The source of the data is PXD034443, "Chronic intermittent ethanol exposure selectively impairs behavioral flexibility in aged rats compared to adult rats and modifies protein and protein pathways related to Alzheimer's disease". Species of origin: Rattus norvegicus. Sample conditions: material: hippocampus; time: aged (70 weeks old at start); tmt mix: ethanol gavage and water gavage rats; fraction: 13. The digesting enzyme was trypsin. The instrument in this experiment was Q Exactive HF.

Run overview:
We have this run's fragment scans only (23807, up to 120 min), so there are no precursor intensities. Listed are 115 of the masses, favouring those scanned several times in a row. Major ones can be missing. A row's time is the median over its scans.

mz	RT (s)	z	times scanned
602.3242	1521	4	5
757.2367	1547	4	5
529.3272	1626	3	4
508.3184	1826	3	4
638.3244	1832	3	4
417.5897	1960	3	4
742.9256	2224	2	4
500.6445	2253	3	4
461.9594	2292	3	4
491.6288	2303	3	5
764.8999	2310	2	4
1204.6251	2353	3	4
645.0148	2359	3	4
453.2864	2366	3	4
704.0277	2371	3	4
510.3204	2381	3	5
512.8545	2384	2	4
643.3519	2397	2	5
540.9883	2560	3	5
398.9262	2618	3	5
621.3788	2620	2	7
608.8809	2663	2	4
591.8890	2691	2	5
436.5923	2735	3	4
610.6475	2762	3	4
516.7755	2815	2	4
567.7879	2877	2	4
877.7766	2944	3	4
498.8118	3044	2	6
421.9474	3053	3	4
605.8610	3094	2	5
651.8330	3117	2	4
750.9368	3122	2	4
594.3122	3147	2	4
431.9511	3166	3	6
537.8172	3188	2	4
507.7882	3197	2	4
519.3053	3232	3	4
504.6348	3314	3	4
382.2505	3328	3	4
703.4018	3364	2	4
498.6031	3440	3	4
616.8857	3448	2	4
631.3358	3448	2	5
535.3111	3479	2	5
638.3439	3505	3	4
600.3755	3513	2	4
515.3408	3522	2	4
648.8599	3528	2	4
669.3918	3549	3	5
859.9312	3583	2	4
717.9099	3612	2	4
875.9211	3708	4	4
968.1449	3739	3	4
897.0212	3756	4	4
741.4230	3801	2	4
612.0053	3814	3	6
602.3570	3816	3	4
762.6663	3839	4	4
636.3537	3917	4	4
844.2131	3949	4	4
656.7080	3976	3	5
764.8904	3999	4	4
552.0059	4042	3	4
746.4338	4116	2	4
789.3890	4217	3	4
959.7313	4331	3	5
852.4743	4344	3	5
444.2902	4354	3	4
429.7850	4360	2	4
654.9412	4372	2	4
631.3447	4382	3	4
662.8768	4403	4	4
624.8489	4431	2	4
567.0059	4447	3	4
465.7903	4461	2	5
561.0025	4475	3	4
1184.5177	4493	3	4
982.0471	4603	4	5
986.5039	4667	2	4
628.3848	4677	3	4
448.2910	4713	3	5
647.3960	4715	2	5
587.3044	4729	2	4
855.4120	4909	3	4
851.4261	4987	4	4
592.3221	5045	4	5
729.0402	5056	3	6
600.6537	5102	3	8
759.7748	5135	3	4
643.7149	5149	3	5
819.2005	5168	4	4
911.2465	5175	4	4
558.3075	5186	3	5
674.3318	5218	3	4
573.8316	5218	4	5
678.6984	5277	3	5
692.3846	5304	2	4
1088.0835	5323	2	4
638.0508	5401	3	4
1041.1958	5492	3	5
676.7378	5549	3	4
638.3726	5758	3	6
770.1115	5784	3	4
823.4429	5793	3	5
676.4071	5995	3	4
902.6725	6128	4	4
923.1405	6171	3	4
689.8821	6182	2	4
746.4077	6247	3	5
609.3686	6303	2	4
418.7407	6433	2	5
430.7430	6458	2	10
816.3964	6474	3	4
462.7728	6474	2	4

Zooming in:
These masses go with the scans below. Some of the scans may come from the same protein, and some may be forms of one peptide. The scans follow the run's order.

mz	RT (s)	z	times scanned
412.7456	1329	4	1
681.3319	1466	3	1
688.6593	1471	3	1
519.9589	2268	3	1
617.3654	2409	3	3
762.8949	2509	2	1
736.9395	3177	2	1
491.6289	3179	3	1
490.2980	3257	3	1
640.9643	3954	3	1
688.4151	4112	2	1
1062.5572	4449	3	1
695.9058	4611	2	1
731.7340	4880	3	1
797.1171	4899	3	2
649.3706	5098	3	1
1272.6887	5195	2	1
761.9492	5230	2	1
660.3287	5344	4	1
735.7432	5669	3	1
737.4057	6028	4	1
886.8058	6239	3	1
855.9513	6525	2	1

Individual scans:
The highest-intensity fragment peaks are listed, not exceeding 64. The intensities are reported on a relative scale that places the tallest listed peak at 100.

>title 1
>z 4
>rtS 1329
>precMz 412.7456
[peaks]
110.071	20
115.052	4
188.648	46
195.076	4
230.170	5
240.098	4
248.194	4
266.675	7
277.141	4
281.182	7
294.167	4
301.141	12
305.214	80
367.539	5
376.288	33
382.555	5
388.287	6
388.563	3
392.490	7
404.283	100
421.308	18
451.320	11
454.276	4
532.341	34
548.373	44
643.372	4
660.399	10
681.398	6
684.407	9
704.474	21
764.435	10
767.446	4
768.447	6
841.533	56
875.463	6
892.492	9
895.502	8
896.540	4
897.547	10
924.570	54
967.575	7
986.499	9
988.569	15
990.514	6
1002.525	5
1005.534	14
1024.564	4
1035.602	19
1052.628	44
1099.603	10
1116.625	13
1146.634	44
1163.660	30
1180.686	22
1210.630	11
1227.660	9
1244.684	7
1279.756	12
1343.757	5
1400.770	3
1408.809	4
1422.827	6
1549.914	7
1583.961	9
Interpretation: [+304.2071]-VQQM[+15.9949]HRPK[+304.2071]
Match confidence: 0.99
Ion assignments: immonium H at 110.071; y4+++ at 281.182; tag ion at 305.214; b6+++ at 367.539; a1+ at 376.288; b1+ at 404.283; y1+ at 451.320; b2+ at 532.341; y2+ at 548.373; b3-NH3+ at 643.372; b3+ at 660.399; y3+ at 704.474; y4+ at 841.533; y5-CH4SO+ at 924.570; y5+ at 988.569; y6-CH4SO+ at 1052.628; y6-NH3+ at 1099.603; y6+ at 1116.625; y7-CH4SO+ at 1180.686; y7-NH3+ at 1227.660; y7+ at 1244.684

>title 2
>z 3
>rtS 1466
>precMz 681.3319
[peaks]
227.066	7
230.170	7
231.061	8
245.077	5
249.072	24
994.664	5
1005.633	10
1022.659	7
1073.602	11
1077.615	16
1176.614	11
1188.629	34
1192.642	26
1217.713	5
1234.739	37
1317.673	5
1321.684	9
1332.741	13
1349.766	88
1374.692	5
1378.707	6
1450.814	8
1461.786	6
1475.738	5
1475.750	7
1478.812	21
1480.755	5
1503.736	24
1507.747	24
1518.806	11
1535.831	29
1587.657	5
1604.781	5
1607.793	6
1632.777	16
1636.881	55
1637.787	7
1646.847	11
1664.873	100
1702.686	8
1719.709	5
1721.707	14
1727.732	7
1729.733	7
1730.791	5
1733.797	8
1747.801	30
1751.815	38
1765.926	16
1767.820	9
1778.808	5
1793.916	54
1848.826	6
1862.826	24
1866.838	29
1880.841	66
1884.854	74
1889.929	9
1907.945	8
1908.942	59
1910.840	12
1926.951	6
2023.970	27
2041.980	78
Interpretation: [+304.2071]-K[+304.2071]REPDDEGEEDD
Match confidence: 0.98
Ion assignments: y2-H2O+ at 231.061; y2+ at 249.072; a3+ at 994.664; b3-NH3+ at 1005.633; b3+ at 1022.659; b5-NH3+ at 1217.713; b5+ at 1234.739; b6-NH3+ at 1332.741; b6+ at 1349.766; a7+ at 1450.814; b7-NH3+ at 1461.786; b7+ at 1478.812; b8-NH3+ at 1518.806; b8+ at 1535.831; a9+ at 1636.881; b9+ at 1664.873; a10+ at 1765.926; b10+ at 1793.916; b11+ at 1908.942; parent+ at 2041.980

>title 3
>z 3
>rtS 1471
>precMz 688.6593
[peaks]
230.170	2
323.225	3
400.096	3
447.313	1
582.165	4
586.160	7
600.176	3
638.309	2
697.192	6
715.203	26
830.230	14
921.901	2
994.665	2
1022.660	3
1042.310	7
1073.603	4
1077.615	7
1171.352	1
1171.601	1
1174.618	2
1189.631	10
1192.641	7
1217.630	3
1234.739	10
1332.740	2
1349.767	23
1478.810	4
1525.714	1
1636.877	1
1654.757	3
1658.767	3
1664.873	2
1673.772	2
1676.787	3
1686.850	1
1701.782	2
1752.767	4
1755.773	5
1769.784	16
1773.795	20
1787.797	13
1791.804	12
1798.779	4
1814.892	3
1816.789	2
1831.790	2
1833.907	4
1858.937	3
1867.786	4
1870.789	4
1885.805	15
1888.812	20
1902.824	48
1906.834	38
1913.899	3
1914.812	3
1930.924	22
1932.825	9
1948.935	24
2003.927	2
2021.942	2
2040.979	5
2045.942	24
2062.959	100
Against scan 2, the neutral mass is about 21.98 Da heavier. Recurring here: that scan's b3+, b5+, b6+, b7+ and b9+. Shifted by that mass: that scan's b11+ to 1930.924.
Interpretation: [+304.2071]-K[+304.2071]REPDDEGEEDD plus a sodium ion in place of a proton (+21.982 Da), site not determined
Match confidence: 0.90
Ion assignments: y3+ at 400.096; b2++ at 447.313; y5+ at 586.160; y6-H2O+ at 697.192; y6+ at 715.203; y7+ at 830.230; a3+ at 994.665; b3+ at 1022.660; y9+ at 1042.310; y10+ at 1171.352; b5+ at 1234.739; b6-NH3+ at 1332.740; b6+ at 1349.767; b7+ at 1478.810; a9+ at 1636.877; b9+ at 1664.873; b11-NH3+ at 1913.899; b11+ at 1930.924

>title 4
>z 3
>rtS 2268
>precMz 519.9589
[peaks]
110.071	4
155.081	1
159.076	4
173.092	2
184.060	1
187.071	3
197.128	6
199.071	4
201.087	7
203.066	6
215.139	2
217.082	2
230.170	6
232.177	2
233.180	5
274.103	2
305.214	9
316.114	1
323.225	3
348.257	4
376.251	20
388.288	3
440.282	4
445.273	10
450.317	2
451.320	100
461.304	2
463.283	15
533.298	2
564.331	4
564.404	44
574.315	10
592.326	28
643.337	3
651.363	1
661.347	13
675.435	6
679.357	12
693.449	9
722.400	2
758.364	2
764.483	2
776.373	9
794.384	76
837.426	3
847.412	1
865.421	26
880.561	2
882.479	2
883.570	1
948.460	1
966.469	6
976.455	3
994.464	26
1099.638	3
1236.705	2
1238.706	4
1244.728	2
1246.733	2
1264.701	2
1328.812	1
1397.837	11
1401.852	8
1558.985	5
Interpretation: [+304.2071]-ASESDAEIK[+304.2071]
Match confidence: 0.99
Ion assignments: int(DA-CO) at 159.076; int(AE-CO) at 173.092; int(DA) at 187.071; int(SE-H2O) at 199.071; int(AE) at 201.087; int(SD) at 203.066; int(SE) at 217.082; int(SDA) at 274.103; tag ion at 305.214; int(DAE) at 316.114; a1+ at 348.257; b1+ at 376.251; b2-H2O+ at 445.273; y1+ at 451.320; b2+ at 463.283; a3+ at 564.331; y2+ at 564.404; b3-H2O+ at 574.315; b3+ at 592.326; a4+ at 651.363; b4-H2O+ at 661.347; y3-H2O+ at 675.435; b4+ at 679.357; y3+ at 693.449; y4+ at 764.483; b5-H2O+ at 776.373; b5+ at 794.384; a6+ at 837.426; b6-H2O+ at 847.412; b6+ at 865.421; a7+ at 966.469; b7-H2O+ at 976.455; b7+ at 994.464

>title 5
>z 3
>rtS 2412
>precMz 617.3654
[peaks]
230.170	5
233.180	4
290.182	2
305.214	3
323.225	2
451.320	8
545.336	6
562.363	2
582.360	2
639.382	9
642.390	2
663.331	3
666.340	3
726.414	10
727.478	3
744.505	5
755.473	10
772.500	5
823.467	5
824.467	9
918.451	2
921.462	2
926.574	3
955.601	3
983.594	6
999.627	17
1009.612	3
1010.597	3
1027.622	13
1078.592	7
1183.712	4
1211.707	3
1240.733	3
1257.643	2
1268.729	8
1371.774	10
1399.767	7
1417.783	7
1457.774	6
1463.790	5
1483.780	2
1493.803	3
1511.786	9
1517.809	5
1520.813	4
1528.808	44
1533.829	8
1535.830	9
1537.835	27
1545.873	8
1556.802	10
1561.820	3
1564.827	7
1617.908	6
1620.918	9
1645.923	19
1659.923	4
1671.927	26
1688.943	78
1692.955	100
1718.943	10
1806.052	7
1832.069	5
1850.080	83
Interpretation: [+304.2071]-TRPLPGTPSGMK[+304.2071]
Match confidence: 0.99
Ion assignments: tag ion at 305.214; y1+ at 451.320; b2-NH3+ at 545.336; b2+ at 562.363; y2+ at 582.360; y3+ at 639.382; b3-NH3+ at 642.390; y4+ at 726.414; a4+ at 744.505; b4-NH3+ at 755.473; b4+ at 772.500; y5+ at 823.467; b6+ at 926.574; a7+ at 999.627; b7-H2O+ at 1009.612; b7-NH3+ at 1010.597; b7+ at 1027.622; y8+ at 1078.592; a9+ at 1183.712; b9+ at 1211.707; a10+ at 1240.733; b10+ at 1268.729; a11+ at 1371.774; b11+ at 1399.767; parent+ at 1850.080

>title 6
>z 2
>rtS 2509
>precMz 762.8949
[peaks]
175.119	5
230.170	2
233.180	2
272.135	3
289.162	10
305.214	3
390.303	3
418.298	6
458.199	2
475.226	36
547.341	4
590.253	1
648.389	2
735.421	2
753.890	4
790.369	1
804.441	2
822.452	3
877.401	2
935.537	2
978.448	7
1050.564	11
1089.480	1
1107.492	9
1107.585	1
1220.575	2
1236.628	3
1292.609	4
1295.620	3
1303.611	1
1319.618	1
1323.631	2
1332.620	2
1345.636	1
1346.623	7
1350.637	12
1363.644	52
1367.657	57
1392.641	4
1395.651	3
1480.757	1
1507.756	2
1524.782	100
Interpretation: [+304.2071]-IETSSLDGENR
Match confidence: 0.99
Ion assignments: y1+ at 175.119; y2-NH3+ at 272.135; y2+ at 289.162; tag ion at 305.214; a1+ at 390.303; b1+ at 418.298; y4-NH3+ at 458.199; y4+ at 475.226; b2+ at 547.341; y5+ at 590.253; b3+ at 648.389; b4+ at 735.421; parent-H2O++ at 753.890; y7+ at 790.369; b5-H2O+ at 804.441; b5+ at 822.452; y8+ at 877.401; b6+ at 935.537; y9+ at 978.448; b7+ at 1050.564; y10-H2O+ at 1089.480; y10+ at 1107.492; b8+ at 1107.585; b9+ at 1236.628; parent+ at 1524.782

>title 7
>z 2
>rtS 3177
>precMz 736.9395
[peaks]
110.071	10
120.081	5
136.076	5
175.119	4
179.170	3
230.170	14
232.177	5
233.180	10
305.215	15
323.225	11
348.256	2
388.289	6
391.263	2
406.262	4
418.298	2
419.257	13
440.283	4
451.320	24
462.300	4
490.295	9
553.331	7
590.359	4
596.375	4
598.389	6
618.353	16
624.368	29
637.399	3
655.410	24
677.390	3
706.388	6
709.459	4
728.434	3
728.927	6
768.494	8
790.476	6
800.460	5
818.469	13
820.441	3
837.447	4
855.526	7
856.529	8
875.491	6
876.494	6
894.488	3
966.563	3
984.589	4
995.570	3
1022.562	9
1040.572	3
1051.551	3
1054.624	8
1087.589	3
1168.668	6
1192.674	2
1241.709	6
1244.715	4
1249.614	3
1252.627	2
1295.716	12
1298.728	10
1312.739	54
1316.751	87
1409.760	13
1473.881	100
Interpretation: [+304.2071]-NAQSLGFK[+304.2071]
Match confidence: 0.99
Ion assignments: immonium F at 120.081; tag ion at 305.215; a1+ at 391.263; b1+ at 419.257; y1+ at 451.320; a2+ at 462.300; b2+ at 490.295; a3+ at 590.359; y2+ at 598.389; b3+ at 618.353; y3-H2O+ at 637.399; y3+ at 655.410; parent-NH3++ at 728.434; y4+ at 768.494; a5+ at 790.476; b5-H2O+ at 800.460; b5+ at 818.469; y5+ at 855.526; y5+ M+1 at 856.529; b6+ at 875.491; b6+ M+1 at 876.494; y6-NH3+ at 966.563; b7+ at 1022.562; y7+ at 1054.624

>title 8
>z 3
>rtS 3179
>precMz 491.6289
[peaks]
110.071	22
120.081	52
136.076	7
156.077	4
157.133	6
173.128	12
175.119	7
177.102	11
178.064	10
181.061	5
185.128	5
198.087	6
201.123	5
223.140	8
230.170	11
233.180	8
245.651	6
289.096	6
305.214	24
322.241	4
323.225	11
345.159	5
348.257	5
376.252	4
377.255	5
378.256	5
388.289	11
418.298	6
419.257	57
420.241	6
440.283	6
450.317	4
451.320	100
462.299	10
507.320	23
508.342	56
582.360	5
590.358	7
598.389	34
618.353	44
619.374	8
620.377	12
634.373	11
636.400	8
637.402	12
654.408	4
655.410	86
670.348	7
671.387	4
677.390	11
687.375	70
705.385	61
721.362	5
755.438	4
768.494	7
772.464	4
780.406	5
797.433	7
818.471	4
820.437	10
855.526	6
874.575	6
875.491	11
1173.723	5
Same neutral mass as scan 7, at another charge and at about the same time. The peaks in common include scan 7's b3+, b5+, b6+, y1+, y2+, y3+, y4+ and y5+.
Interpretation: [+304.2071]-NAQSLGFK[+304.2071]
Match confidence: 0.99
Ion assignments: immonium F at 120.081; int(SL-CO) at 173.128; int(SL) at 201.123; tag ion at 305.214; b1+ at 419.257; y1+ at 451.320; a2+ at 462.299; a3+ at 590.358; y2+ at 598.389; b3+ at 618.353; y3-H2O+ at 637.402; y3+ at 655.410; a4+ at 677.390; b4-H2O+ at 687.375; b4+ at 705.385; y4+ at 768.494; b5+ at 818.471; y5+ at 855.526; b6+ at 875.491

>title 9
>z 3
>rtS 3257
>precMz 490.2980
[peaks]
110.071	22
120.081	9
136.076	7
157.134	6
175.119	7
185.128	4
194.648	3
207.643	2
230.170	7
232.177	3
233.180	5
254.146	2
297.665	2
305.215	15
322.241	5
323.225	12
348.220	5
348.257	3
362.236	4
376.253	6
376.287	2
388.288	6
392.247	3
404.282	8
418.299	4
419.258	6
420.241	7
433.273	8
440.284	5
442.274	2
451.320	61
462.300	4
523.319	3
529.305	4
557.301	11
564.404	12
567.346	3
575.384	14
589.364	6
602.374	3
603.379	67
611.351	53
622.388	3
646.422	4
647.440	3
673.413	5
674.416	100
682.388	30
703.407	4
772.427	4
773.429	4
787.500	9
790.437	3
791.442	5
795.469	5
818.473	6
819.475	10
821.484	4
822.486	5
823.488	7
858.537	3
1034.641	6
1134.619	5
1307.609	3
Interpretation: [+304.2071]-GAGIALAC[+57.0215]K[+304.2071]
Match confidence: 0.99
Ion assignments: int(IA-CO) at 157.134; int(IA) at 185.128; y2-NH3++ at 297.665; tag ion at 305.215; b1+ at 362.236; b2+ at 433.273; y1+ at 451.320; a3+ at 462.300; a4+ at 575.384; b4+ at 603.379; y2+ at 611.351; a5+ at 646.422; b5+ at 674.416; y3+ at 682.388; b6+ at 787.500; y4+ at 795.469; b7+ at 858.537

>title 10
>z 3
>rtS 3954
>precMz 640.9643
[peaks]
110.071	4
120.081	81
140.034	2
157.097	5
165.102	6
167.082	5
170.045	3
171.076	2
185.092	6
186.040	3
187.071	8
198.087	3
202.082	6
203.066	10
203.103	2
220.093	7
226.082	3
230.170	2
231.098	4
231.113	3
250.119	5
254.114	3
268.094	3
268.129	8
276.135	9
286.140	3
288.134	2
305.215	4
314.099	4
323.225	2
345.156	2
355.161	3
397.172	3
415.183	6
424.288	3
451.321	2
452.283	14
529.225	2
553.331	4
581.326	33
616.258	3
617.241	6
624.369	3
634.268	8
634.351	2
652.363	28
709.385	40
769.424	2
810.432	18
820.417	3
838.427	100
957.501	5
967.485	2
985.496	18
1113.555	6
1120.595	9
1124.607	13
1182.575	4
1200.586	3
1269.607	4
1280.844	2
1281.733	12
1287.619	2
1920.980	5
Interpretation: [+304.2071]-FEAGEFQSSPSTENS
Match confidence: 0.99
Ion assignments: immonium F at 120.081; int(SP-CO) at 157.097; int(SP-H2O) at 167.082; int(SP) at 185.092; int(GE) at 187.071; y2-H2O+ at 202.082; y2-NH3+ at 203.066; int(TE-CO) at 203.103; y2+ at 220.093; int(TE) at 231.098; int(PST-H2O) at 268.129; int(FQ) at 276.135; int(PST) at 286.140; tag ion at 305.215; int(PSTE) at 415.183; a1+ at 424.288; b1+ at 452.283; int(PSTEN) at 529.225; a2+ at 553.331; b2+ at 581.326; y6-H2O+ at 616.258; y6-NH3+ at 617.241; a3+ at 624.369; y6+ at 634.268; b3-H2O+ at 634.351; b3+ at 652.363; b4+ at 709.385; a5+ at 810.432; b5-H2O+ at 820.417; b5+ at 838.427; a6+ at 957.501; b6-H2O+ at 967.485; b6+ at 985.496; b7+ at 1113.555; b8-H2O+ at 1182.575; b8+ at 1200.586; b9-H2O+ at 1269.607; b9+ at 1287.619

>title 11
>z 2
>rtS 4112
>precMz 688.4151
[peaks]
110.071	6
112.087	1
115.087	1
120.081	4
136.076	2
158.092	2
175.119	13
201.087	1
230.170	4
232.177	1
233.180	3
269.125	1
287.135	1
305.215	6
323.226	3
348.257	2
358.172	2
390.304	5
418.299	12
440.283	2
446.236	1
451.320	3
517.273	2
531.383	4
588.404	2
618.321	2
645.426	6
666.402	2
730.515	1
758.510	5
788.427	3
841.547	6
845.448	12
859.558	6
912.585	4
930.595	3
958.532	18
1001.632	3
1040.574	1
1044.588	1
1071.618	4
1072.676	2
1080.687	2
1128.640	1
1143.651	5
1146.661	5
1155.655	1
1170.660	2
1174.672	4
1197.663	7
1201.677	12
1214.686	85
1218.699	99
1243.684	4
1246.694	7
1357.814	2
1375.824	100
Interpretation: [+304.2071]-LLGGITAAAER
Match confidence: 0.99
Ion assignments: immonium R-NH3 at 112.087; y1-NH3+ at 158.092; y1+ at 175.119; y2-NH3+ at 287.135; tag ion at 305.215; y3-NH3+ at 358.172; a1+ at 390.304; b1+ at 418.299; y4+ at 446.236; y5+ at 517.273; b2+ at 531.383; b3+ at 588.404; y6+ at 618.321; b4+ at 645.426; a5+ at 730.515; b5+ at 758.510; y8+ at 788.427; b6-H2O+ at 841.547; y9+ at 845.448; b6+ at 859.558; b7-H2O+ at 912.585; b7+ at 930.595; y10+ at 958.532; b8+ at 1001.632; b9+ at 1072.676; parent+ at 1375.824

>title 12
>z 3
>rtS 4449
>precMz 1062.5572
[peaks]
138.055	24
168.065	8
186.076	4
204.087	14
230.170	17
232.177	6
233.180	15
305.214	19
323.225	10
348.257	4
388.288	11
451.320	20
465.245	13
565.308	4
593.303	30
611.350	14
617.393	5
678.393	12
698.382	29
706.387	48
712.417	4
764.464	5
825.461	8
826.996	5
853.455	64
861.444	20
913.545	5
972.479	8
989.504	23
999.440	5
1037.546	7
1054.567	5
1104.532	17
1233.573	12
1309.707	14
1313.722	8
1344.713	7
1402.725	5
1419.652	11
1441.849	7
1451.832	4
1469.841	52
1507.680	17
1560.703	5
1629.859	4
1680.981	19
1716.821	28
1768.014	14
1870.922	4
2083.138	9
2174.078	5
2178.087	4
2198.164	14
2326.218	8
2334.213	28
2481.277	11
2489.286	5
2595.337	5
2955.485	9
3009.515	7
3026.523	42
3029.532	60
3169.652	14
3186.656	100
Interpretation: [+304.2071]-C[+57.0215]QIFPSK[+304.2071]PISWEDQYSC[+57.0215]K[+304.2071]
Match confidence: 0.99
Ion assignments: tag ion at 305.214; y1+ at 451.320; b1+ at 465.245; a2+ at 565.308; b2+ at 593.303; y2+ at 611.350; int(PSK[+304.2071]) at 617.393; a3+ at 678.393; y3+ at 698.382; b3+ at 706.387; int(FPSK[+304.2071]) at 764.464; a4+ at 825.461; b4+ at 853.455; y4+ at 861.444; y5-NH3+ at 972.479; y5+ at 989.504; b6+ at 1037.546; y6+ at 1104.532; y7+ at 1233.573; y8+ at 1419.652; a7+ at 1441.849; b7-H2O+ at 1451.832; b7+ at 1469.841; y11+ at 1716.821

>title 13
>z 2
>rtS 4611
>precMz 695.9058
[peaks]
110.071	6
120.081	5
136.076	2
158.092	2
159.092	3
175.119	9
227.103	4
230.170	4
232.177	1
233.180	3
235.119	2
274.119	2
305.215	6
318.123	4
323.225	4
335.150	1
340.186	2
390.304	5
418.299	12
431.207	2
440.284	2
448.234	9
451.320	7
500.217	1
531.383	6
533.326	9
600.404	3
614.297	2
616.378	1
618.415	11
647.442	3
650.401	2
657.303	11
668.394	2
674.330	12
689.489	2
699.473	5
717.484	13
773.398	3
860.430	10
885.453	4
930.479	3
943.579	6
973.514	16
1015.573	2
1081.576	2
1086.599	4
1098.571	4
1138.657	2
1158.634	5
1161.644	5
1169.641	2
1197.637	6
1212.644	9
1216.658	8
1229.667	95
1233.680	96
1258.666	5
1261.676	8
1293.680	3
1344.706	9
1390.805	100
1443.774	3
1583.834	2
Interpretation: [+304.2071]-LLSVPELC[+57.0215]R
Match confidence: 0.99
Ion assignments: y1-NH3+ at 158.092; y1+ at 175.119; tag ion at 305.215; y2-NH3+ at 318.123; y2+ at 335.150; int(PEL) at 340.186; a1+ at 390.304; b1+ at 418.299; y3-NH3+ at 431.207; y3+ at 448.234; int(PELC[+57.0215]) at 500.217; b2+ at 531.383; b3-H2O+ at 600.404; b3+ at 618.415; y5-NH3+ at 657.303; y5+ at 674.330; a4+ at 689.489; b4-H2O+ at 699.473; b4+ at 717.484; y6+ at 773.398; y7+ at 860.430; b6+ at 943.579; y8+ at 973.514; parent+ at 1390.805

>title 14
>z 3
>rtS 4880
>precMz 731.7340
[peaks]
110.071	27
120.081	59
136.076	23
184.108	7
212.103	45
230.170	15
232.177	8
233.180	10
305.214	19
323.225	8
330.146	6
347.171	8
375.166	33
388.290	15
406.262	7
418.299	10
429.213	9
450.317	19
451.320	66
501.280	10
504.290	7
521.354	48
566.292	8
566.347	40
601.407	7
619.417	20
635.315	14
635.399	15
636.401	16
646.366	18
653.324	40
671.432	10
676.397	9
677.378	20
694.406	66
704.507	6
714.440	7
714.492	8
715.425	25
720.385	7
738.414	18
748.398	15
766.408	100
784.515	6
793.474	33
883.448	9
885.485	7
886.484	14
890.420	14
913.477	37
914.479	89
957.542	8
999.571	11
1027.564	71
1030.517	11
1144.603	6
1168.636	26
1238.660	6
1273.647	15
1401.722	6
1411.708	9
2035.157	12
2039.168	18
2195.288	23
Interpretation: [+304.2071]-TC[+57.0215]SLFLPNYVQDK[+304.2071]
Match confidence: 0.99
Ion assignments: immonium F at 120.081; immonium Y at 136.076; tag ion at 305.214; int(PNY) at 375.166; b1+ at 406.262; y1+ at 451.320; b2+ at 566.292; y2+ at 566.347; b3-H2O+ at 635.315; b3+ at 653.324; y3-H2O+ at 676.397; y3-NH3+ at 677.378; y3+ at 694.406; a4+ at 738.414; b4-H2O+ at 748.398; b4+ at 766.408; y4+ at 793.474; a5+ at 885.485; b5+ at 913.477

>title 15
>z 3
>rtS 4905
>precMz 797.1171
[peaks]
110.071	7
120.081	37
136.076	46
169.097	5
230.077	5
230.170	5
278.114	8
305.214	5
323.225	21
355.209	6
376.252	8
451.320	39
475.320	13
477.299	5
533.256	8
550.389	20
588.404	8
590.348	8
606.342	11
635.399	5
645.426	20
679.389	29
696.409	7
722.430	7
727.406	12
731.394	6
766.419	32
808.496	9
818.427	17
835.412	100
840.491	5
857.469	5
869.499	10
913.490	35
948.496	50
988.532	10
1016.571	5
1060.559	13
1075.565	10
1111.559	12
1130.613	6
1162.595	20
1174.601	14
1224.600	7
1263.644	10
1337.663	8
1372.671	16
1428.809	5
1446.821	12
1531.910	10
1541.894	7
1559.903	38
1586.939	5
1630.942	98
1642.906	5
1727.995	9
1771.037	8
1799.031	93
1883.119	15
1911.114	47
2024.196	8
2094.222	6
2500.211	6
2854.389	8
Interpretation: [+304.2071]-QIFTLQQQLQDYQK[+304.2071]
Match confidence: 0.60
Ion assignments: immonium F at 120.081; immonium Y at 136.076; tag ion at 305.214; y1+ at 451.320; y4+ at 857.469; y12-H2O++ at 913.490

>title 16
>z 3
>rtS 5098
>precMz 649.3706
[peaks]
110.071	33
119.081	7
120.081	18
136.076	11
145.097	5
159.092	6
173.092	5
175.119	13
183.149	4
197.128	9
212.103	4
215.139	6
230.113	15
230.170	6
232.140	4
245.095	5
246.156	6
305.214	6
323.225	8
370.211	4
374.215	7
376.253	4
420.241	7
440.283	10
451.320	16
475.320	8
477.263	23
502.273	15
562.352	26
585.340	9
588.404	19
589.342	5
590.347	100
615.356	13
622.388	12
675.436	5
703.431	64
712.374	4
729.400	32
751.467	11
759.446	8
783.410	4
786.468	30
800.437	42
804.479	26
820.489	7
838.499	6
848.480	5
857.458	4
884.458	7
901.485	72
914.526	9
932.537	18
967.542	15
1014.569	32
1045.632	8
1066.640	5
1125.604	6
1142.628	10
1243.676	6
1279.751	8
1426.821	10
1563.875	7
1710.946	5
Interpretation: [+304.2071]-DGIITQLTANLQQAR
Match confidence: 0.99
Ion assignments: int(TA-CO) at 145.097; int(TA) at 173.092; y1+ at 175.119; int(IT-H2O) at 197.128; int(TQ-H2O) at 212.103; int(IT) at 215.139; int(TQ) at 230.113; y2+ at 246.156; tag ion at 305.214; int(LQQ) at 370.211; y3+ at 374.215; b1+ at 420.241; b2+ at 477.263; y4+ at 502.273; a3+ at 562.352; b3+ at 590.347; y5+ at 615.356; a4+ at 675.436; b4+ at 703.431; y6-NH3+ at 712.374; y6+ at 729.400; y7-NH3+ at 783.410; b5-H2O+ at 786.468; y7+ at 800.437; b5+ at 804.479; y8-NH3+ at 884.458; y8+ at 901.485; b6-H2O+ at 914.526; b6+ at 932.537; y9+ at 1014.569; y10-NH3+ at 1125.604; y10+ at 1142.628; y11+ at 1243.676; b11-H2O+ at 1426.821

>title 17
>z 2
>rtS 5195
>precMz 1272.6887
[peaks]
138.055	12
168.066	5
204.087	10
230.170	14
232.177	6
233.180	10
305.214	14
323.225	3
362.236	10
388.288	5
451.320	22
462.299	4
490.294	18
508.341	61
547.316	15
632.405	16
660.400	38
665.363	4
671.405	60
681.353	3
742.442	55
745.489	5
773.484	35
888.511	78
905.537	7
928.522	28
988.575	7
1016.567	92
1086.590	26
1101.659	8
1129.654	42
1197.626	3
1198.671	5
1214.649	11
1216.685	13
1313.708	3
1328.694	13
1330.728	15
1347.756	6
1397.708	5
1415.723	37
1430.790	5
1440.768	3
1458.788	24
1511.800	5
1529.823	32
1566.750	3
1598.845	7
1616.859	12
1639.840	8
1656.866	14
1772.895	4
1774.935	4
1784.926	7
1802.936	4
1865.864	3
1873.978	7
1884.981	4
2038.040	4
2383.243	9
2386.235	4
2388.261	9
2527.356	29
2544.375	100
Interpretation: [+304.2071]-GQGLLDQISNQASWAYGK[+304.2071]
Match confidence: 0.99
Ion assignments: tag ion at 305.214; b1+ at 362.236; y1+ at 451.320; a2+ at 462.299; b2+ at 490.294; y2+ at 508.341; b3+ at 547.316; a4+ at 632.405; b4+ at 660.400; y3+ at 671.405; y4+ at 742.442; a5+ at 745.489; b5+ at 773.484; b6+ at 888.511; y5+ at 928.522; a7+ at 988.575; b7+ at 1016.567; y7+ at 1086.590; a8+ at 1101.659; b8+ at 1129.654; y8-NH3+ at 1197.626; b9-H2O+ at 1198.671; y8+ at 1214.649; b9+ at 1216.685; b10-NH3+ at 1313.708; y9+ at 1328.694; b10+ at 1330.728; y10-H2O+ at 1397.708; y10+ at 1415.723; a11+ at 1430.790; b11-H2O+ at 1440.768; b11+ at 1458.788; b12-H2O+ at 1511.800; b12+ at 1529.823; b13-H2O+ at 1598.845; b13+ at 1616.859; y12-NH3+ at 1639.840; y12+ at 1656.866; a14+ at 1774.935; b14-H2O+ at 1784.926; b14+ at 1802.936; b15+ at 1873.978; y14+ at 1884.981; y16-NH3+ at 2038.040; parent+ at 2544.375

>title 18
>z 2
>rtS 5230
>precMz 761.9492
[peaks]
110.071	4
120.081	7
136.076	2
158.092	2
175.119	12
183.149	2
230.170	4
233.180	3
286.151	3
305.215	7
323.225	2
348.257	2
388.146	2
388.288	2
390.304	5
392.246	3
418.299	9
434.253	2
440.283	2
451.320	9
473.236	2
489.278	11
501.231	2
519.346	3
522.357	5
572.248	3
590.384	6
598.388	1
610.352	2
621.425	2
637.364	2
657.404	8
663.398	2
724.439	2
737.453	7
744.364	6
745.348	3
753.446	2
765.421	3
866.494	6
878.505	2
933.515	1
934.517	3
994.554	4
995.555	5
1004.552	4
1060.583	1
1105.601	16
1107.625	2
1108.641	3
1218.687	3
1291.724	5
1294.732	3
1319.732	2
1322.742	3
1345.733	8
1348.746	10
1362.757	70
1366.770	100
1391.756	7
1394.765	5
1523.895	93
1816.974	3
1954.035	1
Interpretation: [+304.2071]-ITAFEQLIQR
Match confidence: 0.99
Ion assignments: immonium F at 120.081; y1-NH3+ at 158.092; y1+ at 175.119; y2-NH3+ at 286.151; tag ion at 305.215; a1+ at 390.304; b1+ at 418.299; b2+ at 519.346; b3+ at 590.384; y5+ at 657.404; b4+ at 737.453; b5+ at 866.494; y7+ at 933.515; b6+ at 994.554; y8+ at 1004.552; y9+ at 1105.601

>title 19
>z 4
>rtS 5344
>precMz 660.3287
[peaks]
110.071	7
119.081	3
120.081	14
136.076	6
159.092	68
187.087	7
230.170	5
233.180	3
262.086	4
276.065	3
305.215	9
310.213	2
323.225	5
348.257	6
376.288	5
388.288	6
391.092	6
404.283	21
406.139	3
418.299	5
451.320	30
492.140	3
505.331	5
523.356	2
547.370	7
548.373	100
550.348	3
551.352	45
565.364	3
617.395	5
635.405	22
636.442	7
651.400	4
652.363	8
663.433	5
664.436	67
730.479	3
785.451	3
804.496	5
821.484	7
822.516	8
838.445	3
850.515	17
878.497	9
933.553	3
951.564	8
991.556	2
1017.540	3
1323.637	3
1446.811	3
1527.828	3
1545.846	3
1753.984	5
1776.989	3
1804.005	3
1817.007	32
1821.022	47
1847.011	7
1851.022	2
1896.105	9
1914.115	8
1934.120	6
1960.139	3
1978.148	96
Interpretation: [+304.2071]-VFIWTC[+57.0215]DDASGNM[+15.9949]WSPK[+304.2071]
Match confidence: 0.99
Ion assignments: immonium F at 120.081; immonium W at 159.092; int(TC[+57.0215]) at 262.086; int(C[+57.0215]D) at 276.065; tag ion at 305.215; a1+ at 376.288; int(C[+57.0215]DD) at 391.092; b1+ at 404.283; int(SGNM[+15.9949]) at 406.139; y1+ at 451.320; int(TC[+57.0215]DD) at 492.140; a2+ at 523.356; y2+ at 548.373; b2+ at 551.352; y3-H2O+ at 617.395; y3+ at 635.405; a3+ at 636.442; b3+ at 664.436; y4+ at 821.484; a4+ at 822.516; b4+ at 850.515; b5-H2O+ at 933.553; b5+ at 951.564; b8-H2O+ at 1323.637

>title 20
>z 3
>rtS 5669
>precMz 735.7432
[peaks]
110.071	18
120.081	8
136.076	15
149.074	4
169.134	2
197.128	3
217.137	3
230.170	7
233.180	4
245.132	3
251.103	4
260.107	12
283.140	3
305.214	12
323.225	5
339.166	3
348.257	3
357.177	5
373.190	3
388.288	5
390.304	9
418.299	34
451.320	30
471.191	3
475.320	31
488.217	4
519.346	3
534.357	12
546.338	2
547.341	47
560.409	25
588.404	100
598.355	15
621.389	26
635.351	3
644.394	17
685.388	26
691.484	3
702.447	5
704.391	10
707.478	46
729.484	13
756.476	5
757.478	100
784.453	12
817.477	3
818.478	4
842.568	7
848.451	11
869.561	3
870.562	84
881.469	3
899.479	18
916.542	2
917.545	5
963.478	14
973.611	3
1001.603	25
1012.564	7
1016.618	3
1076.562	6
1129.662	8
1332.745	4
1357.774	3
Interpretation: [+304.2071]-LEPLLMQLDYSM[+15.9949]K[+304.2071]
Match confidence: 0.99
Ion assignments: immonium Y at 136.076; int(LM-CO) at 217.137; int(LM) at 245.132; int(YS) at 251.103; int(MQ) at 260.107; tag ion at 305.214; int(QLD) at 357.177; int(LMQ) at 373.190; a1+ at 390.304; b1+ at 418.299; y1+ at 451.320; int(MQLD) at 488.217; a2+ at 519.346; y2-CH4SO+ at 534.357; b2+ at 547.341; y2+ at 598.355; y3-CH4SO+ at 621.389; b3+ at 644.394; y3+ at 685.388; a4+ at 729.484; b4+ at 757.478; y4-CH4SO+ at 784.453; a5+ at 842.568; y4+ at 848.451; b5+ at 870.562; y5-CH4SO+ at 899.479; y5+ at 963.478; a6+ at 973.611; b6+ at 1001.603; y6-CH4SO+ at 1012.564; y6+ at 1076.562; b7+ at 1129.662; b9+ at 1357.774

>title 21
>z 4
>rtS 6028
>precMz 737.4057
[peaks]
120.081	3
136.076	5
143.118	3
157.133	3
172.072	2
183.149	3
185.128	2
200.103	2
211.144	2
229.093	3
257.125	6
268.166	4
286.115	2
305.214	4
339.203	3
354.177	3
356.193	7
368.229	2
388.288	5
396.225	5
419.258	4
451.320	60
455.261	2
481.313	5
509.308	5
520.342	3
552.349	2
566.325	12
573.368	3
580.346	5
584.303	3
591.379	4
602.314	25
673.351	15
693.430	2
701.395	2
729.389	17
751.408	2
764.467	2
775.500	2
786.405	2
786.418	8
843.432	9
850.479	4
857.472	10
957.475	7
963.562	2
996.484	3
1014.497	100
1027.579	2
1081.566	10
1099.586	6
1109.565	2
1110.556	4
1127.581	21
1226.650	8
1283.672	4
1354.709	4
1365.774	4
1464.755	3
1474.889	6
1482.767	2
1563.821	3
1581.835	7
Interpretation: [+304.2071]-NFYGGNGIVGAQVPLGAGIALAC[+47.9847]K[+304.2071]
Match confidence: 0.90
Ion assignments: immonium F at 120.081; immonium Y at 136.076; int(IA-CO) at 157.133; int(GN) at 172.072; int(PL-CO) at 183.149; int(IA) at 185.128; int(AQ) at 200.103; int(PL) at 211.144; int(GGN) at 229.093; int(GAQ) at 257.125; int(PLG) at 268.166; int(GGNG) at 286.115; tag ion at 305.214; int(PLGA) at 339.203; int(VGAQ) at 356.193; int(AQVP) at 396.225; b1+ at 419.258; y1+ at 451.320; int(PLGAGI) at 509.308; b2+ at 566.325; y2-H2O+ at 584.303; y2+ at 602.314; y3+ at 673.351; a3+ at 701.395; b3+ at 729.389; b4+ at 786.405; b5+ at 843.432; y5+ at 857.472; b6+ at 957.475; b7-H2O+ at 996.484; b7+ at 1014.497; y7+ at 1027.579; a8+ at 1099.586; b8-H2O+ at 1109.565; b8-NH3+ at 1110.556; b8+ at 1127.581; b9+ at 1226.650; b10+ at 1283.672; b11+ at 1354.709; y11+ at 1365.774; b12-H2O+ at 1464.755; b12+ at 1482.767; b13-H2O+ at 1563.821; b13+ at 1581.835

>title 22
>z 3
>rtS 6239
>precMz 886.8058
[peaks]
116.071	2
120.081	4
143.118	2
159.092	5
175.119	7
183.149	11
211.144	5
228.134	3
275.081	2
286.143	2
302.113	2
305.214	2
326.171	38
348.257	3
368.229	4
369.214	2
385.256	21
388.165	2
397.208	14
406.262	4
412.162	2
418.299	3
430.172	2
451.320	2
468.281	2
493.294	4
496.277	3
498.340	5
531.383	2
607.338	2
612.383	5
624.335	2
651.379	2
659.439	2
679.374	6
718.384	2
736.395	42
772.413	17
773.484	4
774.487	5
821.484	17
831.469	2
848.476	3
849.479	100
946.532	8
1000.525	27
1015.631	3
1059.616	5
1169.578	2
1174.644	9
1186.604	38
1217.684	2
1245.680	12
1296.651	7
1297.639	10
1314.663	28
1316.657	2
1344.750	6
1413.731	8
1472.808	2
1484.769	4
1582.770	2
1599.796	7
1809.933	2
Interpretation: [+304.2071]-TSWGLPIDAVQWDIC[+57.0215]NLPLR
Match confidence: 0.99
Ion assignments: immonium W at 159.092; y1+ at 175.119; int(LP-CO) at 183.149; int(LP) at 211.144; int(VQ) at 228.134; int(C[+57.0215]N) at 275.081; int(WD) at 302.113; tag ion at 305.214; int(PID) at 326.171; y3-NH3+ at 368.229; y3+ at 385.256; int(IC[+57.0215]N) at 388.165; int(PIDA) at 397.208; b1+ at 406.262; int(QWD) at 430.172; b2+ at 493.294; int(PIDAV) at 496.277; y4+ at 498.340; y5+ at 612.383; int(PIDAVQ) at 624.335; a3+ at 651.379; b3+ at 679.374; b4-H2O+ at 718.384; b4+ at 736.395; y6+ at 772.413; a5+ at 821.484; b5-H2O+ at 831.469; b5+ at 849.479; b6+ at 946.532; y8+ at 1000.525; b7+ at 1059.616; y9-NH3+ at 1169.578; b8+ at 1174.644; y9+ at 1186.604; a9+ at 1217.684; b9+ at 1245.680; y10-H2O+ at 1296.651; y10-NH3+ at 1297.639; y10+ at 1314.663; b10+ at 1344.750; y11+ at 1413.731; b11+ at 1472.808; y12+ at 1484.769; y13-NH3+ at 1582.770; y13+ at 1599.796; y15+ at 1809.933

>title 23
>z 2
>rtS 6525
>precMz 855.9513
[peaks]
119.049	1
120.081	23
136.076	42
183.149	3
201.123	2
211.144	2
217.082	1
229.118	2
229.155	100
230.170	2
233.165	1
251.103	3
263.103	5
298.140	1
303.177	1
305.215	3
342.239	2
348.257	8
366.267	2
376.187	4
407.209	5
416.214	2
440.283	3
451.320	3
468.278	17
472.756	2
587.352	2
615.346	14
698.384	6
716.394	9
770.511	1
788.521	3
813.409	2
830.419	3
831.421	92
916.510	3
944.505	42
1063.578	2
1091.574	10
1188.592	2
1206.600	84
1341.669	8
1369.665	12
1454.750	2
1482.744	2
Interpretation: [+304.2071]-YFTDLFDYLPL
Match confidence: 0.99
Ion assignments: immonium F at 120.081; immonium Y at 136.076; int(DL-CO) at 201.123; y2-H2O+ at 211.144; int(TD) at 217.082; int(DL) at 229.118; y2+ at 229.155; int(FD) at 263.103; tag ion at 305.215; y3+ at 342.239; int(DLF) at 376.187; a1+ at 440.283; b1+ at 468.278; a2+ at 587.352; b2+ at 615.346; b3-H2O+ at 698.384; b3+ at 716.394; b4-H2O+ at 813.409; b4+ at 831.421; a5+ at 916.510; b5+ at 944.505; a6+ at 1063.578; b6+ at 1091.574; b7-H2O+ at 1188.592; b7+ at 1206.600; a8+ at 1341.669; b8+ at 1369.665; a9+ at 1454.750; b9+ at 1482.744

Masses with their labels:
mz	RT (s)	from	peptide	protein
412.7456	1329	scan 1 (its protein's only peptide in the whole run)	[+304.2071]-VQQM[+15.9949]HRPK[+304.2071]	Atxn3 (rests on one peptide)
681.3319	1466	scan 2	[+304.2071]-K[+304.2071]REPDDEGEEDD	Anp32a
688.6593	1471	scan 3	[+304.2071]-K[+304.2071]REPDDEGEEDD, carrying a sodium ion in place of a proton (+21.982 Da) at an undetermined site	Anp32a
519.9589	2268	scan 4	[+304.2071]-ASESDAEIK[+304.2071]	Specc1
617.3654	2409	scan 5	[+304.2071]-TRPLPGTPSGMK[+304.2071]	Specc1
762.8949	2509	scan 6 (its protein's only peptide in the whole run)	[+304.2071]-IETSSLDGENR	Nid2 (rests on one peptide)
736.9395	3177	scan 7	[+304.2071]-NAQSLGFK[+304.2071]	Diaph2
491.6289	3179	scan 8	[+304.2071]-NAQSLGFK[+304.2071]	Diaph2
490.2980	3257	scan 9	[+304.2071]-GAGIALAC[+57.0215]K[+304.2071]	Pdha1
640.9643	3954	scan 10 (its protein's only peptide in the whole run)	[+304.2071]-FEAGEFQSSPSTENS	Coa6 (rests on one peptide)
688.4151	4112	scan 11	[+304.2071]-LLGGITAAAER	Diaph2
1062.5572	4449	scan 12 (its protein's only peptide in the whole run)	[+304.2071]-C[+57.0215]QIFPSK[+304.2071]PISWEDQYSC[+57.0215]K[+304.2071]	Crbn (rests on one peptide)
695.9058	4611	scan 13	[+304.2071]-LLSVPELC[+57.0215]R	Retreg2
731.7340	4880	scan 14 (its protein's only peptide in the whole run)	[+304.2071]-TC[+57.0215]SLFLPNYVQDK[+304.2071]	Kndc1 (rests on one peptide)
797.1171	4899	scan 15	[+304.2071]-QIFTLQQQLQDYQK[+304.2071] (uncertain)	Akap9, if the peptide is right
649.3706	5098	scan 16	[+304.2071]-DGIITQLTANLQQAR	Akap9
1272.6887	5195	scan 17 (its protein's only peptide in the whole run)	[+304.2071]-GQGLLDQISNQASWAYGK[+304.2071]	Sestd1 (rests on one peptide)
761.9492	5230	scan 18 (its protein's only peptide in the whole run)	[+304.2071]-ITAFEQLIQR	Sorbs1 (rests on one peptide)
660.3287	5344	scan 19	[+304.2071]-VFIWTC[+57.0215]DDASGNM[+15.9949]WSPK[+304.2071]	Sec13
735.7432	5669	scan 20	[+304.2071]-LEPLLMQLDYSM[+15.9949]K[+304.2071]	Retreg2
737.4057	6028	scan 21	[+304.2071]-NFYGGNGIVGAQVPLGAGIALAC[+47.9847]K[+304.2071]	Pdha1
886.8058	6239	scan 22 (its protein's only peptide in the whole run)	[+304.2071]-TSWGLPIDAVQWDIC[+57.0215]NLPLR	Thumpd3 (rests on one peptide)
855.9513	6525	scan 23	[+304.2071]-YFTDLFDYLPL	Ppp2ca (or a close relative)

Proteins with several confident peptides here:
- Scans 4 and 5: 2 peptides of Sperm antigen with calponin homology and coiled-coil domains 1 (Specc1, A0A0G2K5D7). These scans cover residues 22-33 and 651-659 of its 1058 residues.
- Scans 7, 8 and 11: 2 peptides of Diaphanous-related formin 2 (Diaph2, A0A8I5ZUN2). These scans cover residues 303-313 and 850-857 of its 1101 residues.
- Scans 9 and 21: 2 peptides of Pyruvate dehydrogenase E1 component subunit alpha, somatic form, mitochondrial (Pdha1, P26284). These scans cover residues 159-182 of its 390 residues.
- Scans 13 and 20: 2 peptides of Reticulophagy regulator 2 (Retreg2, Q3MHU5). These scans cover residues 146-154 and 231-243 of its 541 residues.